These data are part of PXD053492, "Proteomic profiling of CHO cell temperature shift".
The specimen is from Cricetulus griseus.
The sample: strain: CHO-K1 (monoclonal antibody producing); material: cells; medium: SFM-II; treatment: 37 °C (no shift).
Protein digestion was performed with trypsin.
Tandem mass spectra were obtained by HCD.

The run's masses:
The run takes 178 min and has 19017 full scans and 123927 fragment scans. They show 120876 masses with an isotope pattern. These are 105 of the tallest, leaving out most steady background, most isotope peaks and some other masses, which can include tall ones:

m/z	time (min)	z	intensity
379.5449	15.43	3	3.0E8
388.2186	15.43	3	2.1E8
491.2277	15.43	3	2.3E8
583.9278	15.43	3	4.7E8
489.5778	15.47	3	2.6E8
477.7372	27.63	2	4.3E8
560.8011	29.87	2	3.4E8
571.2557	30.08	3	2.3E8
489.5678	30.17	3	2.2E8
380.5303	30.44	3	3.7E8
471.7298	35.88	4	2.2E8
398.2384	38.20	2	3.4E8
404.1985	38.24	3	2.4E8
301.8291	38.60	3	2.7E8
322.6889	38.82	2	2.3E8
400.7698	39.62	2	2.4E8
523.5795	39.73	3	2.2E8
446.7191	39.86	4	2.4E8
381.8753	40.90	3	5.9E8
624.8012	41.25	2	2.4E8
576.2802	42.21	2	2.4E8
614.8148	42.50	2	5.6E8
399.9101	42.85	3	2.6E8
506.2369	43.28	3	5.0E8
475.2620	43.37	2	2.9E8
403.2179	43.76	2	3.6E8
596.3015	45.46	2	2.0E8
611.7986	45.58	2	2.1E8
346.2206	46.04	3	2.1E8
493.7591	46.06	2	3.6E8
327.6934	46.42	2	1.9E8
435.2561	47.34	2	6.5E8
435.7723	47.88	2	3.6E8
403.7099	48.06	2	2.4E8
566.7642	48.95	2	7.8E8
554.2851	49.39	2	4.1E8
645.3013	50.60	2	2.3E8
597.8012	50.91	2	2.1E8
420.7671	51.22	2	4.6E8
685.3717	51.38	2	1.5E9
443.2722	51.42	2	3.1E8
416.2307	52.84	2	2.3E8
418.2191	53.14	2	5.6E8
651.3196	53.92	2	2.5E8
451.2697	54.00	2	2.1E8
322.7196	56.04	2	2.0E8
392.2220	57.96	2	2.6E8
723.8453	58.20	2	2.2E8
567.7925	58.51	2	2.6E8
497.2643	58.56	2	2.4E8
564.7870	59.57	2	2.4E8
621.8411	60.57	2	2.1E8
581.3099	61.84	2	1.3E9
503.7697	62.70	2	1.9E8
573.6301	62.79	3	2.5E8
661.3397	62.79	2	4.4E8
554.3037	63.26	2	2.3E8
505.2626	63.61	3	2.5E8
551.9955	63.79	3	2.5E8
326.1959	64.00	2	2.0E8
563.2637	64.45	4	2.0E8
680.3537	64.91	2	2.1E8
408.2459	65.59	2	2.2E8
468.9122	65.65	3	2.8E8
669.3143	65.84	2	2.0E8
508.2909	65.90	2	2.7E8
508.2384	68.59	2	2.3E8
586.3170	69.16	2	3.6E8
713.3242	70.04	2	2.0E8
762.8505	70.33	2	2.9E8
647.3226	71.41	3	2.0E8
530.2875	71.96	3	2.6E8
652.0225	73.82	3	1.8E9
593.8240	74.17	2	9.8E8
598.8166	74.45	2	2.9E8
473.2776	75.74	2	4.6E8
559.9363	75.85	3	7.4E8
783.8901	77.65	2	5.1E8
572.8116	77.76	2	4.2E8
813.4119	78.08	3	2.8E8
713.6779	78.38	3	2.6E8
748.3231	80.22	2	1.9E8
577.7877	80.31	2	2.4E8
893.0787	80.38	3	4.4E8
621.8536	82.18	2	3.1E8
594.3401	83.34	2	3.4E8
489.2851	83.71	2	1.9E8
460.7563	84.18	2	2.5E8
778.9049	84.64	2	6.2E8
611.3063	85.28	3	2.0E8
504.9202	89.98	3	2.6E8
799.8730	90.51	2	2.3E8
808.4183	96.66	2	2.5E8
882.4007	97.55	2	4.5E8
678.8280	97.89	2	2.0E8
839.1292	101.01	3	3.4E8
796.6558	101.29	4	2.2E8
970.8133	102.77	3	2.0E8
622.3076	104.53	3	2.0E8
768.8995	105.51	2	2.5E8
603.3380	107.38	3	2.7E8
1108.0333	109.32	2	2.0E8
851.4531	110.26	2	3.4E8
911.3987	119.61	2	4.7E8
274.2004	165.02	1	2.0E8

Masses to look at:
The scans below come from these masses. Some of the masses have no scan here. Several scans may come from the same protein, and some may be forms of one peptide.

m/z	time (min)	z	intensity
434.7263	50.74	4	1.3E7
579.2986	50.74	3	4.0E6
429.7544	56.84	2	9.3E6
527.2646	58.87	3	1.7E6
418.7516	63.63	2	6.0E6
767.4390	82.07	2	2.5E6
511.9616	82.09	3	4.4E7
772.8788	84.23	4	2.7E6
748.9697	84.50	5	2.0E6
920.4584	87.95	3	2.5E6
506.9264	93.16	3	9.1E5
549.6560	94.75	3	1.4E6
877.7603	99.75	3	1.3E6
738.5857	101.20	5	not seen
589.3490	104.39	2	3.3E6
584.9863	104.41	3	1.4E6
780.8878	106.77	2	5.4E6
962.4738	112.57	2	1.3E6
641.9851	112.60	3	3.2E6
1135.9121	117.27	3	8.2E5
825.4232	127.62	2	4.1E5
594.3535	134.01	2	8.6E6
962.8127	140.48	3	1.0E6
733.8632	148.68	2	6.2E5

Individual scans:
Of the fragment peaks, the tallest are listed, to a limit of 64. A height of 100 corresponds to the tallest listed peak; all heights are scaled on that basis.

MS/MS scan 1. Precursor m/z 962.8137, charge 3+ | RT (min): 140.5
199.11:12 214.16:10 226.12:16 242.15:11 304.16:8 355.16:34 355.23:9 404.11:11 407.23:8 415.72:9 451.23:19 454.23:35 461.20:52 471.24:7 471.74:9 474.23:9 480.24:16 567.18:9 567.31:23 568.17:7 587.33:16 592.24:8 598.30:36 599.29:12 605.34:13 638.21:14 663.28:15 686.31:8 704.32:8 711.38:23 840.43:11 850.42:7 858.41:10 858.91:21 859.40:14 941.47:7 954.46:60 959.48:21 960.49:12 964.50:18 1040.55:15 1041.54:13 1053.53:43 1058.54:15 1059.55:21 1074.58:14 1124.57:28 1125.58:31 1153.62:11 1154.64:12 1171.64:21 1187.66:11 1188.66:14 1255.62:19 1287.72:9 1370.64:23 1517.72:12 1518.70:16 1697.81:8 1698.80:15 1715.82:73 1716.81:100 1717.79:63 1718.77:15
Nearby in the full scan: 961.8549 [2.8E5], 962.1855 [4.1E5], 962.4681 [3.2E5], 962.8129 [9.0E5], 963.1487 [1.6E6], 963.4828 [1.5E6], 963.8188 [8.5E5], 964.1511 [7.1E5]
Call: QLISYPQEVIPTFDMAVNEIFFER (confidence 0.99)
Source protein: DNA replication licensing factor MCM4 (Mcm4, G3I2I1)
Fragment ions: internal PT (199.11), a2 (214.16), y3²⁺ (226.12), b2 (242.15), y2 (304.16), internal PQE (355.16), b3 (355.23), y3 (451.23), internal PQEV (454.23), internal PTFD (461.20), internal PQEVI (567.31), internal PTFDM (592.24), y4 (598.30), b5 (605.34), internal PTFDMA (663.28), y5 (711.38), y6 (840.43), y14²⁺ (858.41), b8-H2O (941.47), y7 (954.46), b8 (959.48), b9-H2O (1040.55), b9-NH3 (1041.54), y8 (1053.53), b9 (1058.54), y9 (1124.57), y9+i (1125.58), b10-H2O (1153.62), b10 (1171.64), y10 (1255.62), y11 (1370.64), y12 (1517.72), y14-H2O (1697.81), y14-NH3 (1698.80), y14 (1715.82)

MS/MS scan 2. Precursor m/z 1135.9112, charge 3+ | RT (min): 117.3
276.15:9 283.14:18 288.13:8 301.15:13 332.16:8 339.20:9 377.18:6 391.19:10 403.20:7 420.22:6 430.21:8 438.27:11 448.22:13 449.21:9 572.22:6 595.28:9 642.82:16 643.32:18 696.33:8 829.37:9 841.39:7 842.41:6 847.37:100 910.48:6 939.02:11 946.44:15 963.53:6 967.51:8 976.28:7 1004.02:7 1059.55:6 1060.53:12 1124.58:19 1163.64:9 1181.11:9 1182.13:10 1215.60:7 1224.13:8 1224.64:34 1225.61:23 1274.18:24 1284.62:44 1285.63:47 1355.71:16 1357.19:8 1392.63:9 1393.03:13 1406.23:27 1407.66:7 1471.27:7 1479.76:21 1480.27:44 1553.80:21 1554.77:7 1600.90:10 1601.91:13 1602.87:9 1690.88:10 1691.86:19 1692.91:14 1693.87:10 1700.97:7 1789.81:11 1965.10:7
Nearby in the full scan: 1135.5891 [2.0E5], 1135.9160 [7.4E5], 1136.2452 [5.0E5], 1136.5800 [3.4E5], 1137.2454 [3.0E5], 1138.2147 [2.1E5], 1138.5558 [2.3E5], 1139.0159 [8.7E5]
Call: AASAFFTYVSLNQEGKPLPVPQ[Deamidated]LVPETEDEK (confidence 0.80); AASAFFTYVSLN[Deamidated]QEGKPLPVPQLVPETEDEK (confidence 0.05); another sequence or form (confidence 0.15)
Too few site-determining ions to place the modification firmly.
Source protein: Cytosolic acyl coenzyme A thioester hydrolase (Acot7, A0A8C2LKR1)
Fragment ions, assuming the first: y2 (276.15), b4-H2O (283.14), b4 (301.15), internal ASAF (377.18), y3 (391.19), a5 (420.22), b5-H2O (430.21), b5 (448.22), internal PETED (572.22), b6 (595.28), y11²⁺ (643.32), b7 (696.33), y7-H2O (829.37), b8-H2O (841.39), y7 (847.37), y16²⁺ (910.48), y17²⁺ (939.02), y8 (946.44), y9 (1059.55), y20²⁺ (1124.58), y21²⁺ (1181.11), y22²⁺ (1224.64), y23²⁺ (1274.18), y11 (1285.63), y24²⁺ (1355.71), y25²⁺ (1406.23), y26-NH3²⁺ (1471.27), y26²⁺ (1479.76), y26²⁺+i (1480.27), y15 (1691.86)

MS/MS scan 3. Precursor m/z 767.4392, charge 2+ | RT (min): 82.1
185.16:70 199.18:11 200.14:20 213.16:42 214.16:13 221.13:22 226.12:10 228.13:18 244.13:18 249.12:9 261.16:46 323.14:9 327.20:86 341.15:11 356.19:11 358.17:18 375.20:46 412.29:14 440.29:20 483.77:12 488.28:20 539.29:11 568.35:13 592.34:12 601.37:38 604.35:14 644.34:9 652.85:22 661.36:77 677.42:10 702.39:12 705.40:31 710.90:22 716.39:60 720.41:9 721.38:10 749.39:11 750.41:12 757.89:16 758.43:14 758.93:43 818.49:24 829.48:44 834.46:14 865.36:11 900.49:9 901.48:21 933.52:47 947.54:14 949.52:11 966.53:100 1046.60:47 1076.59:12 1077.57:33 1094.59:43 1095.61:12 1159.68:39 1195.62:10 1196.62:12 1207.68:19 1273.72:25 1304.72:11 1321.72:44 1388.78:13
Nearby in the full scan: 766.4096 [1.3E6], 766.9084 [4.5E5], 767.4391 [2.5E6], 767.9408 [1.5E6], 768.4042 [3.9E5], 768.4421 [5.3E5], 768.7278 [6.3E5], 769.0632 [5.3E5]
Call: LVNLQHLDLLNNK (confidence 0.99)
Source protein: Leucine-rich repeat-containing protein 59 (Lrrc59, A0A3L7HDV9)
Fragment ions: a2 (185.16), internal NL-CO (200.14), b2 (213.16), internal NL (228.13), y2-NH3 (244.13), y2 (261.16), b3 (327.20), internal NLQ (356.19), y3-NH3 (358.17), y3 (375.20), a4 (412.29), b4 (440.29), y8²⁺ (483.77), y4 (488.28), y9-NH3²⁺ (539.29), b5 (568.35), y5 (601.37), y11-NH3²⁺ (652.85), y11²⁺ (661.36), y12-NH3²⁺ (702.39), b6 (705.40), y12²⁺ (710.90), y6 (716.39), precursor-H2O²⁺ (758.43), precursor-NH3²⁺ (758.93), b7 (818.49), y7 (829.48), b8 (933.52), y8 (966.53), b9 (1046.60), y9-NH3 (1077.57), y9 (1094.59), b10 (1159.68), y10 (1207.68), b11 (1273.72), y11 (1321.72)

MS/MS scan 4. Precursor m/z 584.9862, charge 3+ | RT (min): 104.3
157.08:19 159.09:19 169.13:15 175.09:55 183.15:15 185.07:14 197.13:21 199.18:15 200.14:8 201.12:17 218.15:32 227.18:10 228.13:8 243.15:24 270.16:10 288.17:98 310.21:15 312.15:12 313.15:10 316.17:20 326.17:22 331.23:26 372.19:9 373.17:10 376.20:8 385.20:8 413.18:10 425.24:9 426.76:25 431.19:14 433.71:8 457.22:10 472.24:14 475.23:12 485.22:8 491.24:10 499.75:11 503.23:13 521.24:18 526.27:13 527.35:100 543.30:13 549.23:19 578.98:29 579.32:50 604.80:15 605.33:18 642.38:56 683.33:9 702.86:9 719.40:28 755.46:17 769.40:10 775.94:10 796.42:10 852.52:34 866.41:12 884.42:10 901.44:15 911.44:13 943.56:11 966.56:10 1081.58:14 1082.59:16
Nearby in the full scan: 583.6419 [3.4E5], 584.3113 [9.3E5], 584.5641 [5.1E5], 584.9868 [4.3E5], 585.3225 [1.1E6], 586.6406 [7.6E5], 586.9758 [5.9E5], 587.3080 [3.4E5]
Call: W[Oxidation]LDLKDNPLDPVLAK (confidence 0.90)
Source protein: Leucine-rich repeat-containing protein 59 (Lrrc59, A0A3L7HDV9)
Fragment ions: imm. W (159.09), internal PV-CO (169.13), a1 (175.09), internal PV (197.13), y2-H2O (200.14), y2-NH3 (201.12), y2 (218.15), a2 (288.17), internal PVL (310.21), internal DPV (312.15), b2 (316.17), internal PLD (326.17), y3 (331.23), b6-H2O²⁺ (385.20), b3-H2O (413.18), internal LDPV (425.24), y8²⁺ (426.76), b3 (431.19), internal DLKD (472.24), b8-NH3²⁺ (491.24), b8²⁺ (499.75), b4-H2O (526.27), y5 (527.35), precursor-H2O³⁺ (578.98), precursor-NH3³⁺ (579.32), b10-H2O²⁺ (604.80), y6 (642.38), b12-H2O²⁺ (702.86), y13²⁺ (719.40), y7 (755.46), y14²⁺ (775.94), y8 (852.52), b7 (901.44), y9 (966.56), y10 (1081.58)

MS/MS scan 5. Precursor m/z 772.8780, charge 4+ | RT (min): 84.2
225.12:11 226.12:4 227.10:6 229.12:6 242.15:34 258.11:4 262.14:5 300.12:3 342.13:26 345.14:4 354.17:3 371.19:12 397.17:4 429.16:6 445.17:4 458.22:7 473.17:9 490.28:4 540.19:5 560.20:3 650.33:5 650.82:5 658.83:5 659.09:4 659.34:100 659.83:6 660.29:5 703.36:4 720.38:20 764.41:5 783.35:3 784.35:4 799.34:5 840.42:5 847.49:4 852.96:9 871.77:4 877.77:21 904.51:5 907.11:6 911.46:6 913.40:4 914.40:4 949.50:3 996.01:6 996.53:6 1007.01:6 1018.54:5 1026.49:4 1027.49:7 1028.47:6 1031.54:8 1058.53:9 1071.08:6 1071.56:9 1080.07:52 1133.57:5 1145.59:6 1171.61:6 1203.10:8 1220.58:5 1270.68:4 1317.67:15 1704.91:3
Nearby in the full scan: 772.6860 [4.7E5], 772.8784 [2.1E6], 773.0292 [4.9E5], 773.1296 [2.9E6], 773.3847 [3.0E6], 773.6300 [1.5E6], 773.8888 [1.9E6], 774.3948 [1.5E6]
Call: LQESPEDMPAGQTPHTVVLFAHNDLVDK (confidence 0.99)
Source protein: DNA replication licensing factor MCM4 (Mcm4, G3I2I1)
Fragment ions: b2-NH3 (225.12), internal PAG (226.12), internal PE (227.10), internal DL (229.12), b2 (242.15), internal QE (258.11), y2 (262.14), internal PED (342.13), internal QES (345.14), internal PAGQ (354.17), b3 (371.19), internal SPED (429.16), b4 (458.22), internal PEDM (473.17), y6 (703.36), y20³⁺ (720.38), b7 (799.34), y7 (840.42), y15²⁺ (852.96), y24³⁺ (877.77), y8 (911.46), y19²⁺ (1031.54), y9 (1058.53), y20-NH3²⁺ (1071.56), y20²⁺ (1080.07), y21²⁺ (1145.59), y10 (1171.61), y22²⁺ (1203.10), y11 (1270.68), y15 (1704.91)

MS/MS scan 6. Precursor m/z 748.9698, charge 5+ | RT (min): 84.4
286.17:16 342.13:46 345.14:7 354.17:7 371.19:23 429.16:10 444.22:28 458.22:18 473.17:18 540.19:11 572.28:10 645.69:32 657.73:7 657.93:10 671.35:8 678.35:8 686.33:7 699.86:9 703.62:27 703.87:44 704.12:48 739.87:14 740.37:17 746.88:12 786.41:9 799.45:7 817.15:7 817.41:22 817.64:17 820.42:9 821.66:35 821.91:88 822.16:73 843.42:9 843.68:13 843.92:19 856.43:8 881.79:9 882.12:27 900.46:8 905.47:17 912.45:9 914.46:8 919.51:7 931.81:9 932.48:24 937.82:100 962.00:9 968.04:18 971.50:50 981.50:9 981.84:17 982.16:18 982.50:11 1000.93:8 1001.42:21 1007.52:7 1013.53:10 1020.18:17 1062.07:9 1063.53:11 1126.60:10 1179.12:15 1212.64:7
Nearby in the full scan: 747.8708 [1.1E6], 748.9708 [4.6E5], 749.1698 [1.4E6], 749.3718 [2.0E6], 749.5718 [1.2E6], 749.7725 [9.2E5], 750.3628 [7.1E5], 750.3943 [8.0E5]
Relative to scan 5, this peptide measures about 652.33 Da heavier. Shared peaks include scan 5's b3 and b4. Shifted by that mass, divided by the ion's charge: that scan's y2 to 914.46 (y8 here), y15²⁺ to 1179.12 (y21²⁺ here), y20³⁺ to 937.82 (y26³⁺ here).
Call: LQESPEDMPAGQTPHTVVLFAHNDLVDKVQPGDR (confidence 0.99)
Source protein: DNA replication licensing factor MCM4 (Mcm4, G3I2I1)
Fragment ions: internal PED (342.13), internal QES (345.14), internal PAGQ (354.17), b3 (371.19), internal SPED (429.16), y4 (444.22), b4 (458.22), internal PEDM (473.17), y5 (572.28), y6 (671.35), y12²⁺ (678.35), y13²⁺ (746.88), y21³⁺ (786.41), y7 (799.45), y24³⁺ (881.79), y24³⁺+i (882.12), y25³⁺ (905.47), y8 (914.46), y26³⁺ (937.82), y17²⁺ (962.00), y27³⁺ (981.50), y9 (1013.53), y19²⁺ (1062.07), y21²⁺ (1179.12)

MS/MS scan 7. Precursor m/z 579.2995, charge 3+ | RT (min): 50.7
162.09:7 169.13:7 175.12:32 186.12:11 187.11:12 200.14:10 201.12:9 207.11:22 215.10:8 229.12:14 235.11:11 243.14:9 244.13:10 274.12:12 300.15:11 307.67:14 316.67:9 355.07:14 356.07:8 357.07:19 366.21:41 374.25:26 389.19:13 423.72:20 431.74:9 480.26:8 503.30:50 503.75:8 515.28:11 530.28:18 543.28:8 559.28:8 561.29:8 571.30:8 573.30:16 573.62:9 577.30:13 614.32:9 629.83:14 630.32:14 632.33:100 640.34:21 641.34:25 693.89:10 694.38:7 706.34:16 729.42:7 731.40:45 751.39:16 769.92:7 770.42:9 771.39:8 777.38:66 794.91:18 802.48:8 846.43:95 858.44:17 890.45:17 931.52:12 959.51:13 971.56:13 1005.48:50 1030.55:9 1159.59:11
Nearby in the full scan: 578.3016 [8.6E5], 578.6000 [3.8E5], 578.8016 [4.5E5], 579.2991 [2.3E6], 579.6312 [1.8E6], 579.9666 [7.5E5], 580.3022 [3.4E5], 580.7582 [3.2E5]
Call: FSDKVEAIDVEEAKR (confidence 0.99)
Source protein: DNA replication licensing factor MCM4 (Mcm4, G3I2I1)
Fragment ions: y1 (175.12), internal DV-CO (187.11), internal AK (200.14), internal VE-CO (201.12), a2 (207.11), internal DV (215.10), internal VE (229.12), b2 (235.11), y4-H2O²⁺ (243.14), internal DK (244.13), internal VEA (300.15), y5-H2O²⁺ (307.67), y5²⁺ (316.67), y6²⁺ (366.21), y3 (374.25), b7²⁺ (389.19), y7²⁺ (423.72), y8²⁺ (480.26), y14³⁺ (530.28), b5-H2O (559.28), y10-H2O²⁺ (571.30), precursor-H2O³⁺ (573.30), precursor-NH3³⁺ (573.62), b5 (577.30), y5-H2O (614.32), y11²⁺ (629.83), y5 (632.33), y12²⁺ (693.89), b6 (706.34), y6 (731.40), y13²⁺ (751.39), b7 (777.38), y14²⁺ (794.91), y7 (846.43), b8 (890.45), y8 (959.51), b9 (1005.48), y9 (1030.55), y10 (1159.59)

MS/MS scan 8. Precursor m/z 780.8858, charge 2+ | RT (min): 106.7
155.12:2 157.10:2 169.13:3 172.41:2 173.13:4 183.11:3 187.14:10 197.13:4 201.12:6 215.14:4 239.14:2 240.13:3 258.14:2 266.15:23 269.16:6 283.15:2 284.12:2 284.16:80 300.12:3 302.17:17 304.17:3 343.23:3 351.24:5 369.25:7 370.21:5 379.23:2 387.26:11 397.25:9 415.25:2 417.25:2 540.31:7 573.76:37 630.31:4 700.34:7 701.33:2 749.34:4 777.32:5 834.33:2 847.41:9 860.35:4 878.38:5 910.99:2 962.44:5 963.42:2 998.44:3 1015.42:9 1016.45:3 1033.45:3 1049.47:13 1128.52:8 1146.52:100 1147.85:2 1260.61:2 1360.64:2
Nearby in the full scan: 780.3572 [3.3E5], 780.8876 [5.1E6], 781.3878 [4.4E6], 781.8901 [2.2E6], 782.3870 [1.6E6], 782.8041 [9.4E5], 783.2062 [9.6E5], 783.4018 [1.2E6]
Call: LSTLPSDFC[Carbamidomethyl]GLTHL (confidence 0.99)
Source protein: Leucine-rich repeat-containing protein 59 (Lrrc59, A0A3L7HDV9)
Fragment ions: a2 (173.13), b2-H2O (183.11), internal TL-CO (187.14), internal TL-H2O (197.13), b2 (201.12), internal TL (215.14), y2 (269.16), b3-H2O (284.16), internal PSD (300.12), b3 (302.17), y3 (370.21), a4 (387.26), b4-H2O (397.25), b4 (415.25), y5 (540.31), y10²⁺ (573.76), y11²⁺ (630.31), y6 (700.34), y7 (847.41), y8 (962.44), y9 (1049.47), y10-H2O (1128.52), y10 (1146.52), y12 (1360.64)

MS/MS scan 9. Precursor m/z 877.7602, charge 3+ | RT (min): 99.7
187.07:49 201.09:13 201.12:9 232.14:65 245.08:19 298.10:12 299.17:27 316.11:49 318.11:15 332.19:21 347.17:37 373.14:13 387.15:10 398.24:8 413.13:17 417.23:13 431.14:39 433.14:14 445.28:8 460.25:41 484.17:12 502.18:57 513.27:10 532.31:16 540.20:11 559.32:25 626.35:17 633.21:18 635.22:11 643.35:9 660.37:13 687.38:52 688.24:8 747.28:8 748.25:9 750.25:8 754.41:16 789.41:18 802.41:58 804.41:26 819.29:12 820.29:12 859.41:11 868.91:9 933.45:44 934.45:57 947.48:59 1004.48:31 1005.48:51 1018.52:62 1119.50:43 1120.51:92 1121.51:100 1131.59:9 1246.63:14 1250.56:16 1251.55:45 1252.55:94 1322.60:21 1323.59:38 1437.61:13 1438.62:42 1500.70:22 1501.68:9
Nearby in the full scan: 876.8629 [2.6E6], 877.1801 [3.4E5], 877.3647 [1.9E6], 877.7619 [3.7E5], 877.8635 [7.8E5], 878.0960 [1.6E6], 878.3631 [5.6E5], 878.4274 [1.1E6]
Call: GLQVDLQSDGTAAEDIAASEQSLGQK (confidence 0.99)
Source protein: DNA replication licensing factor MCM4 (Mcm4, G3I2I1)
Fragment ions: b3 (299.17), y3 (332.19), b4 (398.24), y4 (445.28), b5 (513.27), y5 (532.31), b6 (626.35), y6-NH3 (643.35), y6 (660.37), b7 (754.41), y7 (789.41), y8-NH3 (859.41), y9 (947.48), y10 (1018.52), y11 (1131.59), y12 (1246.63), b15 (1500.70)
Probable second peptide in the scan: DAEDAMDAMDGAVLDGR, charge 2, m/z 876.36; its peaks: b2 (187.07), y2 (232.14), b3 (316.11), y3 (347.17), b4 (431.14), y4 (460.25), b5 (502.18), y5 (559.32), y7 (687.38), y8 (802.41), b8 (819.29), y9 (933.45), y10 (1004.48), y11 (1119.50)

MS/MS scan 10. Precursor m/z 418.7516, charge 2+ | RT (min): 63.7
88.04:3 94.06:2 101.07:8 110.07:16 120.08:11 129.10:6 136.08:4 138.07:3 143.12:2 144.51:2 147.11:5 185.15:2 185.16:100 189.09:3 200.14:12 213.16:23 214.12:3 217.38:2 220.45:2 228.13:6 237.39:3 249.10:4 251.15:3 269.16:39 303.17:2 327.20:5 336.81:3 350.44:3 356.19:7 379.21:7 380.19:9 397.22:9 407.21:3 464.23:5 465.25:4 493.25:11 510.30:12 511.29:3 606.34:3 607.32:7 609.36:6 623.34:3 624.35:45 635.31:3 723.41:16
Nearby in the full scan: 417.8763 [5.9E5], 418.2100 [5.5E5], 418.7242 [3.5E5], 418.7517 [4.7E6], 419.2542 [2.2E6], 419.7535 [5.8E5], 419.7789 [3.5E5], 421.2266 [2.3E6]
Against scan 3, this peptide measures about 697.38 Da lighter. The peaks in common include scan 3's b2 and b3. Moved by the same mass: that scan's y8 to 269.16 (y2 here), y9 to 397.22 (y3 here), y10 to 510.30 (y4 here), y11 to 624.35 (y5 here).
Call: LVNLQHL (confidence 0.99)
Source protein: Leucine-rich repeat-containing protein 59 (Lrrc59, A0A3L7HDV9)
Fragment ions: imm. Q (101.07), imm. H (110.07), a2 (185.16), internal NL-CO (200.14), b2 (213.16), internal VN (214.12), internal NL (228.13), y2-H2O (251.15), y2 (269.16), b3 (327.20), internal NLQ (356.19), y3-H2O (379.21), y3-NH3 (380.19), y3 (397.22), internal NLQH (493.25), y4 (510.30), y5-NH3 (607.32), y5 (624.35), y6 (723.41)

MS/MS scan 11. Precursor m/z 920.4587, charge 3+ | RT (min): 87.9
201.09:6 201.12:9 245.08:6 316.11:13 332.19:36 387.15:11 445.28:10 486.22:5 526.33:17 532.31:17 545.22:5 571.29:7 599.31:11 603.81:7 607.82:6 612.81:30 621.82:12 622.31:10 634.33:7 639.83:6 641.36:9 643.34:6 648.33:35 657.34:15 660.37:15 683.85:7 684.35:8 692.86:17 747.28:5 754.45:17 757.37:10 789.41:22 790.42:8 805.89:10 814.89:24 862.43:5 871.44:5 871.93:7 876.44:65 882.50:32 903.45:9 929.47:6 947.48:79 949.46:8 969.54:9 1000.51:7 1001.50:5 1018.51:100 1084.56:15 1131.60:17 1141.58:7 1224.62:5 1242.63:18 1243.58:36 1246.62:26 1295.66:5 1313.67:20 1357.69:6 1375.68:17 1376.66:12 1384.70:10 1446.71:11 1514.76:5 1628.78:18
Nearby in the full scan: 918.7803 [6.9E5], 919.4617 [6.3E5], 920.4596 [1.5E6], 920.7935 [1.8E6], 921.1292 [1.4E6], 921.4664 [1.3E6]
Relative to scan 9, this peptide measures about 128.10 Da heavier. Recurring here: scan 9's y4, y5, y6, y7, y9, y10, y11 and y12. Shifted by that mass: scan 9's b4 to 526.33 (b5 here), b5 to 641.36 (b6 here), b6 to 754.45 (b7 here), b7 to 882.50 (b8 here), b15 to 1628.78 (b16 here).
Call: KGLQVDLQSDGTAAEDIAASEQSLGQK (confidence 0.99)
Source protein: DNA replication licensing factor MCM4 (Mcm4, G3I2I1)
Fragment ions: internal AE (201.09), internal SL (201.12), internal ED (245.08), internal AED (316.11), y3 (332.19), internal AAED (387.15), y4 (445.28), b5 (526.33), y5 (532.31), b11²⁺ (571.29), b12-H2O²⁺ (612.81), b12²⁺ (621.82), b6 (641.36), y6-NH3 (643.34), b13-H2O²⁺ (648.33), b13²⁺ (657.34), y6 (660.37), b14-H2O²⁺ (683.85), b14-NH3²⁺ (684.35), b14²⁺ (692.86), b7 (754.45), b15²⁺ (757.37), y7 (789.41), b16-H2O²⁺ (805.89), b16²⁺ (814.89), b17-H2O²⁺ (862.43), b17²⁺ (871.44), b17²⁺+i (871.93), y8 (876.44), b8 (882.50), y9-H2O (929.47), y9 (947.48), b9 (969.54), y10-H2O (1000.51), y10-NH3 (1001.50), y10 (1018.51), b10 (1084.56), y11 (1131.60), b11 (1141.58), b12-H2O (1224.62), b12 (1242.63), y12 (1246.62), b13-H2O (1295.66), b13 (1313.67), y13 (1375.68), b14 (1384.70), y14 (1446.71), b16 (1628.78)

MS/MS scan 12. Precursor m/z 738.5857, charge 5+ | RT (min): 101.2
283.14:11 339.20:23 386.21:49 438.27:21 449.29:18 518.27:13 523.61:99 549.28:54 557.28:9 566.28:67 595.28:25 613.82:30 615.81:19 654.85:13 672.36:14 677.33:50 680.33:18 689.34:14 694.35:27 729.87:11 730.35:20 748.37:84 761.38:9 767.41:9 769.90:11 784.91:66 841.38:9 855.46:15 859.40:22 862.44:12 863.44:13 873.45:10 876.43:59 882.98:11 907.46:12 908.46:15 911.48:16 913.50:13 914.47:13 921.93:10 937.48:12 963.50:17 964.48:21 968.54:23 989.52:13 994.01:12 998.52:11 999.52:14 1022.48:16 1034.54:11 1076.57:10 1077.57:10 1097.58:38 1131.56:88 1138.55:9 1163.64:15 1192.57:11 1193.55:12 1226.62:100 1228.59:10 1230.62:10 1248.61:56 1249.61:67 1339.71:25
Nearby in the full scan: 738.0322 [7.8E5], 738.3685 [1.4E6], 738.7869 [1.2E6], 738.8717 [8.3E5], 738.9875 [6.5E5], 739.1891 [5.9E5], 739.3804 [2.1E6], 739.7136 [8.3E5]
Call: AASAFFTYVSLNQEGKPLPVPQLVPETEDEKKR (confidence 0.60); another sequence or form (confidence 0.40)
Source protein: Cytosolic acyl coenzyme A thioester hydrolase (Acot7, A0A8C2LKR1), if the peptide is right
Fragment ions: b4-H2O (283.14), internal PQL (339.20), internal VPQL (438.27), y13³⁺ (523.61), y9-H2O²⁺ (557.28), y9²⁺ (566.28), b6 (595.28), y10²⁺ (615.81), y11²⁺ (672.36), y13²⁺ (784.91), b8-H2O (841.38), b8 (859.40), y15²⁺ (882.98), y9 (1131.56), y10 (1230.62)

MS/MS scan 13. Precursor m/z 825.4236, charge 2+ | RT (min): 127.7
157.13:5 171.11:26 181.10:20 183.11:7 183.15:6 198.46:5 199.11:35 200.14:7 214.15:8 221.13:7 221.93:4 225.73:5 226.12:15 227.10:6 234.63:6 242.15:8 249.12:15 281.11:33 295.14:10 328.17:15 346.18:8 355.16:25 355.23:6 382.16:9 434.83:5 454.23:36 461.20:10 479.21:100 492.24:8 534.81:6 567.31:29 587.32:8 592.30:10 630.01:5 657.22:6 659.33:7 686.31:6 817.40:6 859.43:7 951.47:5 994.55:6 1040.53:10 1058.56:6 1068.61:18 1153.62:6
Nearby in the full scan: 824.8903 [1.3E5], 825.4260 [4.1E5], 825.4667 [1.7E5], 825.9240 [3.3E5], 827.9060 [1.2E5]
Against scan 1, the neutral mass is about 1236.59 Da lighter. Shared peaks include that scan's b2, b3 and b9.
Call: QLISYPQEVIPTFD (confidence 0.90)
Source protein: DNA replication licensing factor MCM4 (Mcm4, G3I2I1)
Fragment ions: a2 (214.15), b2 (242.15), y2 (281.11), internal PTF-H2O (328.17), internal PTF (346.18), internal PQE (355.16), b3 (355.23), y3 (382.16), internal PQEV (454.23), y4-H2O (461.20), y4 (479.21), internal PQEVI (567.31), b5-H2O (587.32), y5 (592.30), b9-H2O (1040.53), b9 (1058.56), b10-H2O (1153.62)

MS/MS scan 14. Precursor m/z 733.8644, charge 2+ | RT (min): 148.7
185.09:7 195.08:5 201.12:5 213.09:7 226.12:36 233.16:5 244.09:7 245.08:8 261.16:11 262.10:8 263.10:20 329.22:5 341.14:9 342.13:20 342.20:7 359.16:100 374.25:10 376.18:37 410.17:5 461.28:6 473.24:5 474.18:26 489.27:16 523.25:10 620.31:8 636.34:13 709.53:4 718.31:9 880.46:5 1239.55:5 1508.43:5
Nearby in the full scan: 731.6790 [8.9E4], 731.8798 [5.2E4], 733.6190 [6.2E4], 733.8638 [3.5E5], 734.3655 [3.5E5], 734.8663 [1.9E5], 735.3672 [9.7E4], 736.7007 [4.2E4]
Call: FDLIFLMLDPQD (confidence 0.99)
Source protein: DNA replication licensing factor MCM4 (Mcm4, G3I2I1)
Fragment ions: internal DP-CO (185.09), internal DP (213.09), internal PQ (226.12), internal IF-CO (233.16), y2-H2O (244.09), y2-NH3 (245.08), internal IF (261.16), y2 (262.10), b2 (263.10), y3-H2O (341.14), y3-NH3 (342.13), internal DLI (342.20), y3 (359.16), internal LIF (374.25), b3 (376.18), a4 (461.28), internal LMLD (473.24), y4 (474.18), b4 (489.27), b5 (636.34), y6 (718.31), b7 (880.46)

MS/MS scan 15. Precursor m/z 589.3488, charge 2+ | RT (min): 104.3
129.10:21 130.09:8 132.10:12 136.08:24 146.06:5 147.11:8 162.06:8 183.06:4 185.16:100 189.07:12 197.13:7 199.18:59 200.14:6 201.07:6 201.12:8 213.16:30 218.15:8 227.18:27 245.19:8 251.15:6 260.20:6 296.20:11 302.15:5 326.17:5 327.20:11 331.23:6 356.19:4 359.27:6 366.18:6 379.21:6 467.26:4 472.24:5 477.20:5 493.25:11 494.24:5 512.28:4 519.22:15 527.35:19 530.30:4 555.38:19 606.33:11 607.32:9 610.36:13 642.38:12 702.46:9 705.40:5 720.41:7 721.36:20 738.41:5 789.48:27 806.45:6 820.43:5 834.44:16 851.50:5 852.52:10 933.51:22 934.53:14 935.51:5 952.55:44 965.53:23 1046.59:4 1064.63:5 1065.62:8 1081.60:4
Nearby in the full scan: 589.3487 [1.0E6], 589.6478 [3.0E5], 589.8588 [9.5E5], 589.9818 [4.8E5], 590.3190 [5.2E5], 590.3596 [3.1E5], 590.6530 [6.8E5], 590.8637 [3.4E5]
Relative to scan 10, the neutral mass is about 341.19 Da heavier. Recurring here: that scan's b2 and b3. Moved by the same mass: that scan's y2 to 610.36 (y5 here), y3 to 738.41 (y6 here), y4 to 851.50 (y7 here), y5 to 965.53 (y8 here).
Call: LVNLQHLDLL (confidence 0.99)
Source protein: Leucine-rich repeat-containing protein 59 (Lrrc59, A0A3L7HDV9)
Fragment ions: y1 (132.10), a2 (185.16), b2 (213.16), y2-H2O (227.18), y2 (245.19), b3 (327.20), internal NLQ (356.19), internal HLD (366.18), internal LQH (379.21), b8²⁺ (467.26), internal NLQH (493.25), y5 (610.36), b6 (705.40), y6-H2O (720.41), y6 (738.41), y7 (851.50), b8 (933.51), y8 (965.53), b9 (1046.59)

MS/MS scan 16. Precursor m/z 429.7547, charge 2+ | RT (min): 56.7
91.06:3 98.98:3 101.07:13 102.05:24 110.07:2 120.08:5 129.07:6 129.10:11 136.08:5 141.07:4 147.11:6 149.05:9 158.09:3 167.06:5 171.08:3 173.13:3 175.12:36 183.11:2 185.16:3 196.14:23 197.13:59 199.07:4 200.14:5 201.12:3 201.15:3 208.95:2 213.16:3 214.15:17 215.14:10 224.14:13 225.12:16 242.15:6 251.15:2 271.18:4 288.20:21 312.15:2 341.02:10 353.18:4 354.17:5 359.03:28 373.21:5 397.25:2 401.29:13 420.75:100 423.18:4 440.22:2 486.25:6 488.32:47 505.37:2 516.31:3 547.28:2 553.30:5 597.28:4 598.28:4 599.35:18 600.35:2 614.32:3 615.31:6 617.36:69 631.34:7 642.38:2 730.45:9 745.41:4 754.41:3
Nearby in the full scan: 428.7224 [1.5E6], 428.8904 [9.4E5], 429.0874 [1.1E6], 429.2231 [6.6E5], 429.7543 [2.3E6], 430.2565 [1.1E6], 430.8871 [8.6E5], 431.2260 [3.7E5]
Call: QLESLIR (confidence 0.99)
Source protein: DNA replication licensing factor MCM4 (Mcm4, G3I2I1)
Fragment ions: a1 (101.07), imm. E (102.05), y1-NH3 (158.09), internal SL-CO (173.13), y1 (175.12), internal SL-H2O (183.11), internal SL (201.12), a2 (214.15), b2-H2O (224.14), b2-NH3 (225.12), b2 (242.15), y2-NH3 (271.18), y2 (288.20), b3-H2O (353.18), b3-NH3 (354.17), y3 (401.29), precursor-H2O²⁺ (420.75), b4-H2O (440.22), y4 (488.32), b5-H2O (553.30), y5-H2O (599.35), y5 (617.36), y6 (730.45)

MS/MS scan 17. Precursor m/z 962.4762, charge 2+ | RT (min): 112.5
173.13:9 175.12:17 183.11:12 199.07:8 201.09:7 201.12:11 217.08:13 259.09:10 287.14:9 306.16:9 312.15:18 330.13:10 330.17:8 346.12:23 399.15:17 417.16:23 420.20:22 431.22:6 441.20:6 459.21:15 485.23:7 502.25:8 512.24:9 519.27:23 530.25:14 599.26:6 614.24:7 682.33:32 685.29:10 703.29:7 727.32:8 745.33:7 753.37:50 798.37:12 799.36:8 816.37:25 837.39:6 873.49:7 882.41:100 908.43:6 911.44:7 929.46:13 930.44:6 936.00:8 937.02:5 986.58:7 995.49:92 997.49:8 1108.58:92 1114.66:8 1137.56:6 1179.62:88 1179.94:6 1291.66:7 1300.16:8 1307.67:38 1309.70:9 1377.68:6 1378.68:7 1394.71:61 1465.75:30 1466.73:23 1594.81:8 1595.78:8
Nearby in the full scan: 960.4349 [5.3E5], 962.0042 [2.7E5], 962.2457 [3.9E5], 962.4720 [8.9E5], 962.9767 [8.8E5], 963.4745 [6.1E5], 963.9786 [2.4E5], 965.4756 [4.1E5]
Call: LSEEASQALIEAYVNMR (confidence 0.99)
Source protein: DNA replication licensing factor MCM4 (Mcm4, G3I2I1)
Fragment ions: a2 (173.13), y1 (175.12), b2-H2O (183.11), internal SE-H2O (199.07), internal EA (201.09), b2 (201.12), internal SE (217.08), internal EE (259.09), y2 (306.16), b3-H2O (312.15), internal EEA (330.13), b3 (330.17), internal SEE (346.12), internal SEEA (417.16), y3 (420.20), a4 (431.22), b4-H2O (441.20), b4 (459.21), y4-NH3 (502.25), b5-H2O (512.24), y4 (519.27), b5 (530.25), b6-H2O (599.26), y5 (682.33), b7-H2O (727.32), b7 (745.33), y6 (753.37), b8-H2O (798.37), b8-NH3 (799.36), b8 (816.37), y7 (882.41), b9-H2O (911.44), b9 (929.46), y8 (995.49), y9 (1108.58), y10 (1179.62), y11 (1307.67), y12-NH3 (1377.68), y12-NH3+i (1378.68), y12 (1394.71), y13 (1465.75), y14 (1594.81)

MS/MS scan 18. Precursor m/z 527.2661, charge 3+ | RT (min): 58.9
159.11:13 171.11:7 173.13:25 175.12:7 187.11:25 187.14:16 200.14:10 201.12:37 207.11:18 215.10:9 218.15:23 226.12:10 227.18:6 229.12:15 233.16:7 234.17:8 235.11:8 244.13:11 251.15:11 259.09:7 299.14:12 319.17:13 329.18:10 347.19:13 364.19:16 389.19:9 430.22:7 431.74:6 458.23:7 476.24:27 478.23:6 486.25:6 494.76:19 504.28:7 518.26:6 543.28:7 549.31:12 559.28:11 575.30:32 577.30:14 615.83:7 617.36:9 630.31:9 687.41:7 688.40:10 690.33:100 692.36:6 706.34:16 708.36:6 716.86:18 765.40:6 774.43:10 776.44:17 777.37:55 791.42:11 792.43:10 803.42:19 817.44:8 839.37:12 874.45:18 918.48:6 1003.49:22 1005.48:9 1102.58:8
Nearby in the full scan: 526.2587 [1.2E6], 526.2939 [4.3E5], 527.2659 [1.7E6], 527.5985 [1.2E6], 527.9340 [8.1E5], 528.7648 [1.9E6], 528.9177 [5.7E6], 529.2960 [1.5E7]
Relative to scan 7, this peptide measures about 156.10 Da lighter. Shared peaks include that scan's b2, b5, b6, b7, b7²⁺ and b9. Shifted by that mass: scan 7's y3 to 218.15 (y2 here), y5 to 476.24 (y4 here), y6 to 575.30 (y5 here), y7 to 690.33 (y6 here), y8 to 803.42 (y7 here).
Call: FSDKVEAIDVEEAK (confidence 0.99)
Source protein: DNA replication licensing factor MCM4 (Mcm4, G3I2I1)
Fragment ions: internal DV-CO (187.11), y2-H2O (200.14), y2-NH3 (201.12), a2 (207.11), internal DV (215.10), y2 (218.15), internal VE (229.12), b2 (235.11), internal DK (244.13), internal EE (259.09), y3-H2O (329.18), y3 (347.19), b7²⁺ (389.19), y4-H2O (458.23), y4 (476.24), b4 (478.23), y10-NH3²⁺ (543.28), b5-H2O (559.28), y5 (575.30), b5 (577.30), y11²⁺ (615.83), y6 (690.33), b6 (706.34), y13-NH3²⁺ (708.36), y13²⁺ (716.86), b7 (777.37), y7 (803.42), y8 (874.45), y9 (1003.49), b9 (1005.48), y10 (1102.58)

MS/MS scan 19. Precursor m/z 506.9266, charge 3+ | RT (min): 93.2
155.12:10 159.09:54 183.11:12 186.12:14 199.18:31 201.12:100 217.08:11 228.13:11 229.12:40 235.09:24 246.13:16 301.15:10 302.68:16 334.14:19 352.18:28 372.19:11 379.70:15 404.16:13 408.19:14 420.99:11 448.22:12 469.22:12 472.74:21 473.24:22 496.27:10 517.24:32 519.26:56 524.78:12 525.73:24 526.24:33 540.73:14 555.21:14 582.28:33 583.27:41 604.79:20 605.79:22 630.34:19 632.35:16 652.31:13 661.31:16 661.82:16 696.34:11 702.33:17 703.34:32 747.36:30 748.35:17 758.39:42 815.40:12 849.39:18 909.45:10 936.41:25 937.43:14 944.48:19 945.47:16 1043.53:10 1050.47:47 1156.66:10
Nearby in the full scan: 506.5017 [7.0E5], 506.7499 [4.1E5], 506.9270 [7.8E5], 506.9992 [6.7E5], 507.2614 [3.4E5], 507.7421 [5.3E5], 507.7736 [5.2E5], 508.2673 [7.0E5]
Call: HHEILQWVLQTD (confidence 0.99)
Source protein: Leucine-rich repeat-containing protein 59 (Lrrc59, A0A3L7HDV9)
Fragment ions: imm. W (159.09), y2-H2O (217.08), y2 (235.09), b6²⁺ (379.70), b3 (404.16), b7²⁺ (472.74), b7²⁺+i (473.24), b4 (517.24), b5 (630.34), b6 (758.39), b7 (944.48), b8 (1043.53)

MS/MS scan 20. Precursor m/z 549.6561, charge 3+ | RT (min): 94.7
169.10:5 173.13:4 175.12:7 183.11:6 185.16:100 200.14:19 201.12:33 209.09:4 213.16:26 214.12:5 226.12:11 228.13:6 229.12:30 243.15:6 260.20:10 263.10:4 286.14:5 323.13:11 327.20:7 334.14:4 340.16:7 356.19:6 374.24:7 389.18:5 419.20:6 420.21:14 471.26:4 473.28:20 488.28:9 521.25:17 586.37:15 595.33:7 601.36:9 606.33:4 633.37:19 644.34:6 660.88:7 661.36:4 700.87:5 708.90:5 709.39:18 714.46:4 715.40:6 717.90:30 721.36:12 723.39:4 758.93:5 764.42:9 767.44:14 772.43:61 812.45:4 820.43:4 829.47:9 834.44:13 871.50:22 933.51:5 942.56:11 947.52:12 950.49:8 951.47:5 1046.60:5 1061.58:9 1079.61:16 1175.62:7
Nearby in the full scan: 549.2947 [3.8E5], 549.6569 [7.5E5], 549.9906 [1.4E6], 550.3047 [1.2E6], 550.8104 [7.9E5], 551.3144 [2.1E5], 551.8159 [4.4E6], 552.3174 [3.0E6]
Compared with scan 3, the neutral mass is about 113.08 Da heavier. Recurring here: that scan's b2, b3, b8 and b9. Moved by the same mass: that scan's y2 to 374.24 (y3 here), y3 to 488.28 (y4 here), y4 to 601.36 (y5 here), y6 to 829.47 (y7 here), y7 to 942.56 (y8 here).
Call: LVNLQHLDLLNNKL (confidence 0.99)
Source protein: Leucine-rich repeat-containing protein 59 (Lrrc59, A0A3L7HDV9)
Fragment ions: a2 (185.16), internal NL-CO (200.14), internal LD-CO (201.12), b2 (213.16), internal VN (214.12), internal NL (228.13), internal LD (229.12), internal NK (243.15), y2 (260.20), b3 (327.20), internal NLQ (356.19), y3 (374.24), y4-NH3 (471.26), y4 (488.28), y10-H2O²⁺ (595.33), y5 (601.36), y11²⁺ (660.88), y12-H2O²⁺ (708.90), y12-NH3²⁺ (709.39), y12²⁺ (717.90), y13-NH3²⁺ (758.93), y13²⁺ (767.44), y7-NH3 (812.45), y7 (829.47), b8 (933.51), y8 (942.56), b9 (1046.60), y9 (1079.61)

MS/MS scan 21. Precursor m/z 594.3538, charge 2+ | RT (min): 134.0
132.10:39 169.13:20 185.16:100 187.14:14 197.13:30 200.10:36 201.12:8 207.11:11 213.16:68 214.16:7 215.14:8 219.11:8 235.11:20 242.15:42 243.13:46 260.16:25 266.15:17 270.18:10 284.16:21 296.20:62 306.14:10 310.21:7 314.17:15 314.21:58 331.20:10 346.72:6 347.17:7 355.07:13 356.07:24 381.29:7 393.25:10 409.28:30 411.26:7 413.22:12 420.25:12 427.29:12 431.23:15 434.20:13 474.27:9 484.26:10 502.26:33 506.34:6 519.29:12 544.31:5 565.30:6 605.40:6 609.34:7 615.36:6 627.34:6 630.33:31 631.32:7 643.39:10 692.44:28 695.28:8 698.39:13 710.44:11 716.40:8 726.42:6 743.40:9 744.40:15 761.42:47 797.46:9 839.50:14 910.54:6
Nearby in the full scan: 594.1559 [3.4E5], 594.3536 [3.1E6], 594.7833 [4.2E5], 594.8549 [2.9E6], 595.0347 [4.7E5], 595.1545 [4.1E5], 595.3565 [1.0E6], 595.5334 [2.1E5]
Call: LVTLPVSFAQL (confidence 0.99)
Source protein: Leucine-rich repeat-containing protein 59 (Lrrc59, A0A3L7HDV9)
Fragment ions: y1 (132.10), internal PV-CO (169.13), a2 (185.16), internal TL-CO (187.14), internal PV (197.13), internal AQ (200.10), internal VT (201.12), internal SF-CO (207.11), b2 (213.16), internal TL (215.14), internal FA (219.11), internal SF (235.11), y2-H2O (242.15), y2-NH3 (243.13), y2 (260.16), internal PVS-H2O (266.15), internal PVS (284.16), b3-H2O (296.20), internal SFA (306.14), internal LPV (310.21), y3-NH3 (314.17), b3 (314.21), y3 (331.20), internal FAQ (347.17), b4-H2O (409.28), internal VTLP (411.26), b4 (427.29), internal PVSF (431.23), internal SFAQ (434.20), internal PVSFA (502.26), y5 (565.30), b6-H2O (605.40), internal PVSFAQ (630.33), b7-H2O (692.44), b7 (710.44), y7-H2O (743.40), y7-NH3 (744.40), y7 (761.42), b8-H2O (839.50), b9-H2O (910.54)

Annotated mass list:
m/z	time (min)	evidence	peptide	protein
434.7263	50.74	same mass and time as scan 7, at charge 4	FSDKVEAIDVEEAKR	Mcm4
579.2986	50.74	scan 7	FSDKVEAIDVEEAKR	Mcm4
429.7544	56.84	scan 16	QLESLIR	Mcm4
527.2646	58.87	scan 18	FSDKVEAIDVEEAK	Mcm4
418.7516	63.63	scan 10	LVNLQHL	Lrrc59
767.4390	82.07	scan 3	LVNLQHLDLLNNK	Lrrc59
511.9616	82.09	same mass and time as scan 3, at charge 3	LVNLQHLDLLNNK	Lrrc59
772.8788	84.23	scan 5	LQESPEDMPAGQTPHTVVLFAHNDLVDK	Mcm4
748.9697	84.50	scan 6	LQESPEDMPAGQTPHTVVLFAHNDLVDKVQPGDR	Mcm4
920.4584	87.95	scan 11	KGLQVDLQSDGTAAEDIAASEQSLGQK	Mcm4
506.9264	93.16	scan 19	HHEILQWVLQTD	Lrrc59
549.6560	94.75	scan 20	LVNLQHLDLLNNKL	Lrrc59
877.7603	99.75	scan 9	GLQVDLQSDGTAAEDIAASEQSLGQK	Mcm4
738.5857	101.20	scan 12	AASAFFTYVSLNQEGKPLPVPQLVPETEDEKKR (uncertain)	Acot7, if the peptide is right
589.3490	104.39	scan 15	LVNLQHLDLL	Lrrc59
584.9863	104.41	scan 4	W[Oxidation]LDLKDNPLDPVLAK	Lrrc59
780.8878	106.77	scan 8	LSTLPSDFC[Carbamidomethyl]GLTHL	Lrrc59
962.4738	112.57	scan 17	LSEEASQALIEAYVNMR	Mcm4
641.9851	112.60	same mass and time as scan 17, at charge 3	LSEEASQALIEAYVNMR	Mcm4
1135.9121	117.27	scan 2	AASAFFTYVSLNQEGKPLPVPQ[Deamidated]LVPETEDEK (site uncertain)	Acot7
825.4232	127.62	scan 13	QLISYPQEVIPTFD	Mcm4
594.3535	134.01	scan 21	LVTLPVSFAQL	Lrrc59
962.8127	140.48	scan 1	QLISYPQEVIPTFDMAVNEIFFER	Mcm4
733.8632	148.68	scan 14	FDLIFLMLDPQD	Mcm4

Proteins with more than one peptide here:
- Scans 1, 5, 6, 7, 9, 11, 13, 14, 16, 17 and 18: 11 peptides of DNA replication licensing factor MCM4 (Mcm4, G3I2I1). These scans cover residues 122-148, 224-247, 353-386, 643-654, 701-717, 732-738 and 748-762 of its 862 residues.
- Scans 3, 4, 8, 10, 15, 19, 20 and 21: 8 peptides of Leucine-rich repeat-containing protein 59 (Lrrc59, A0A3L7HDV9). These scans cover residues 51-64, 84-107, 112-126 and 293-304 of its 307 residues.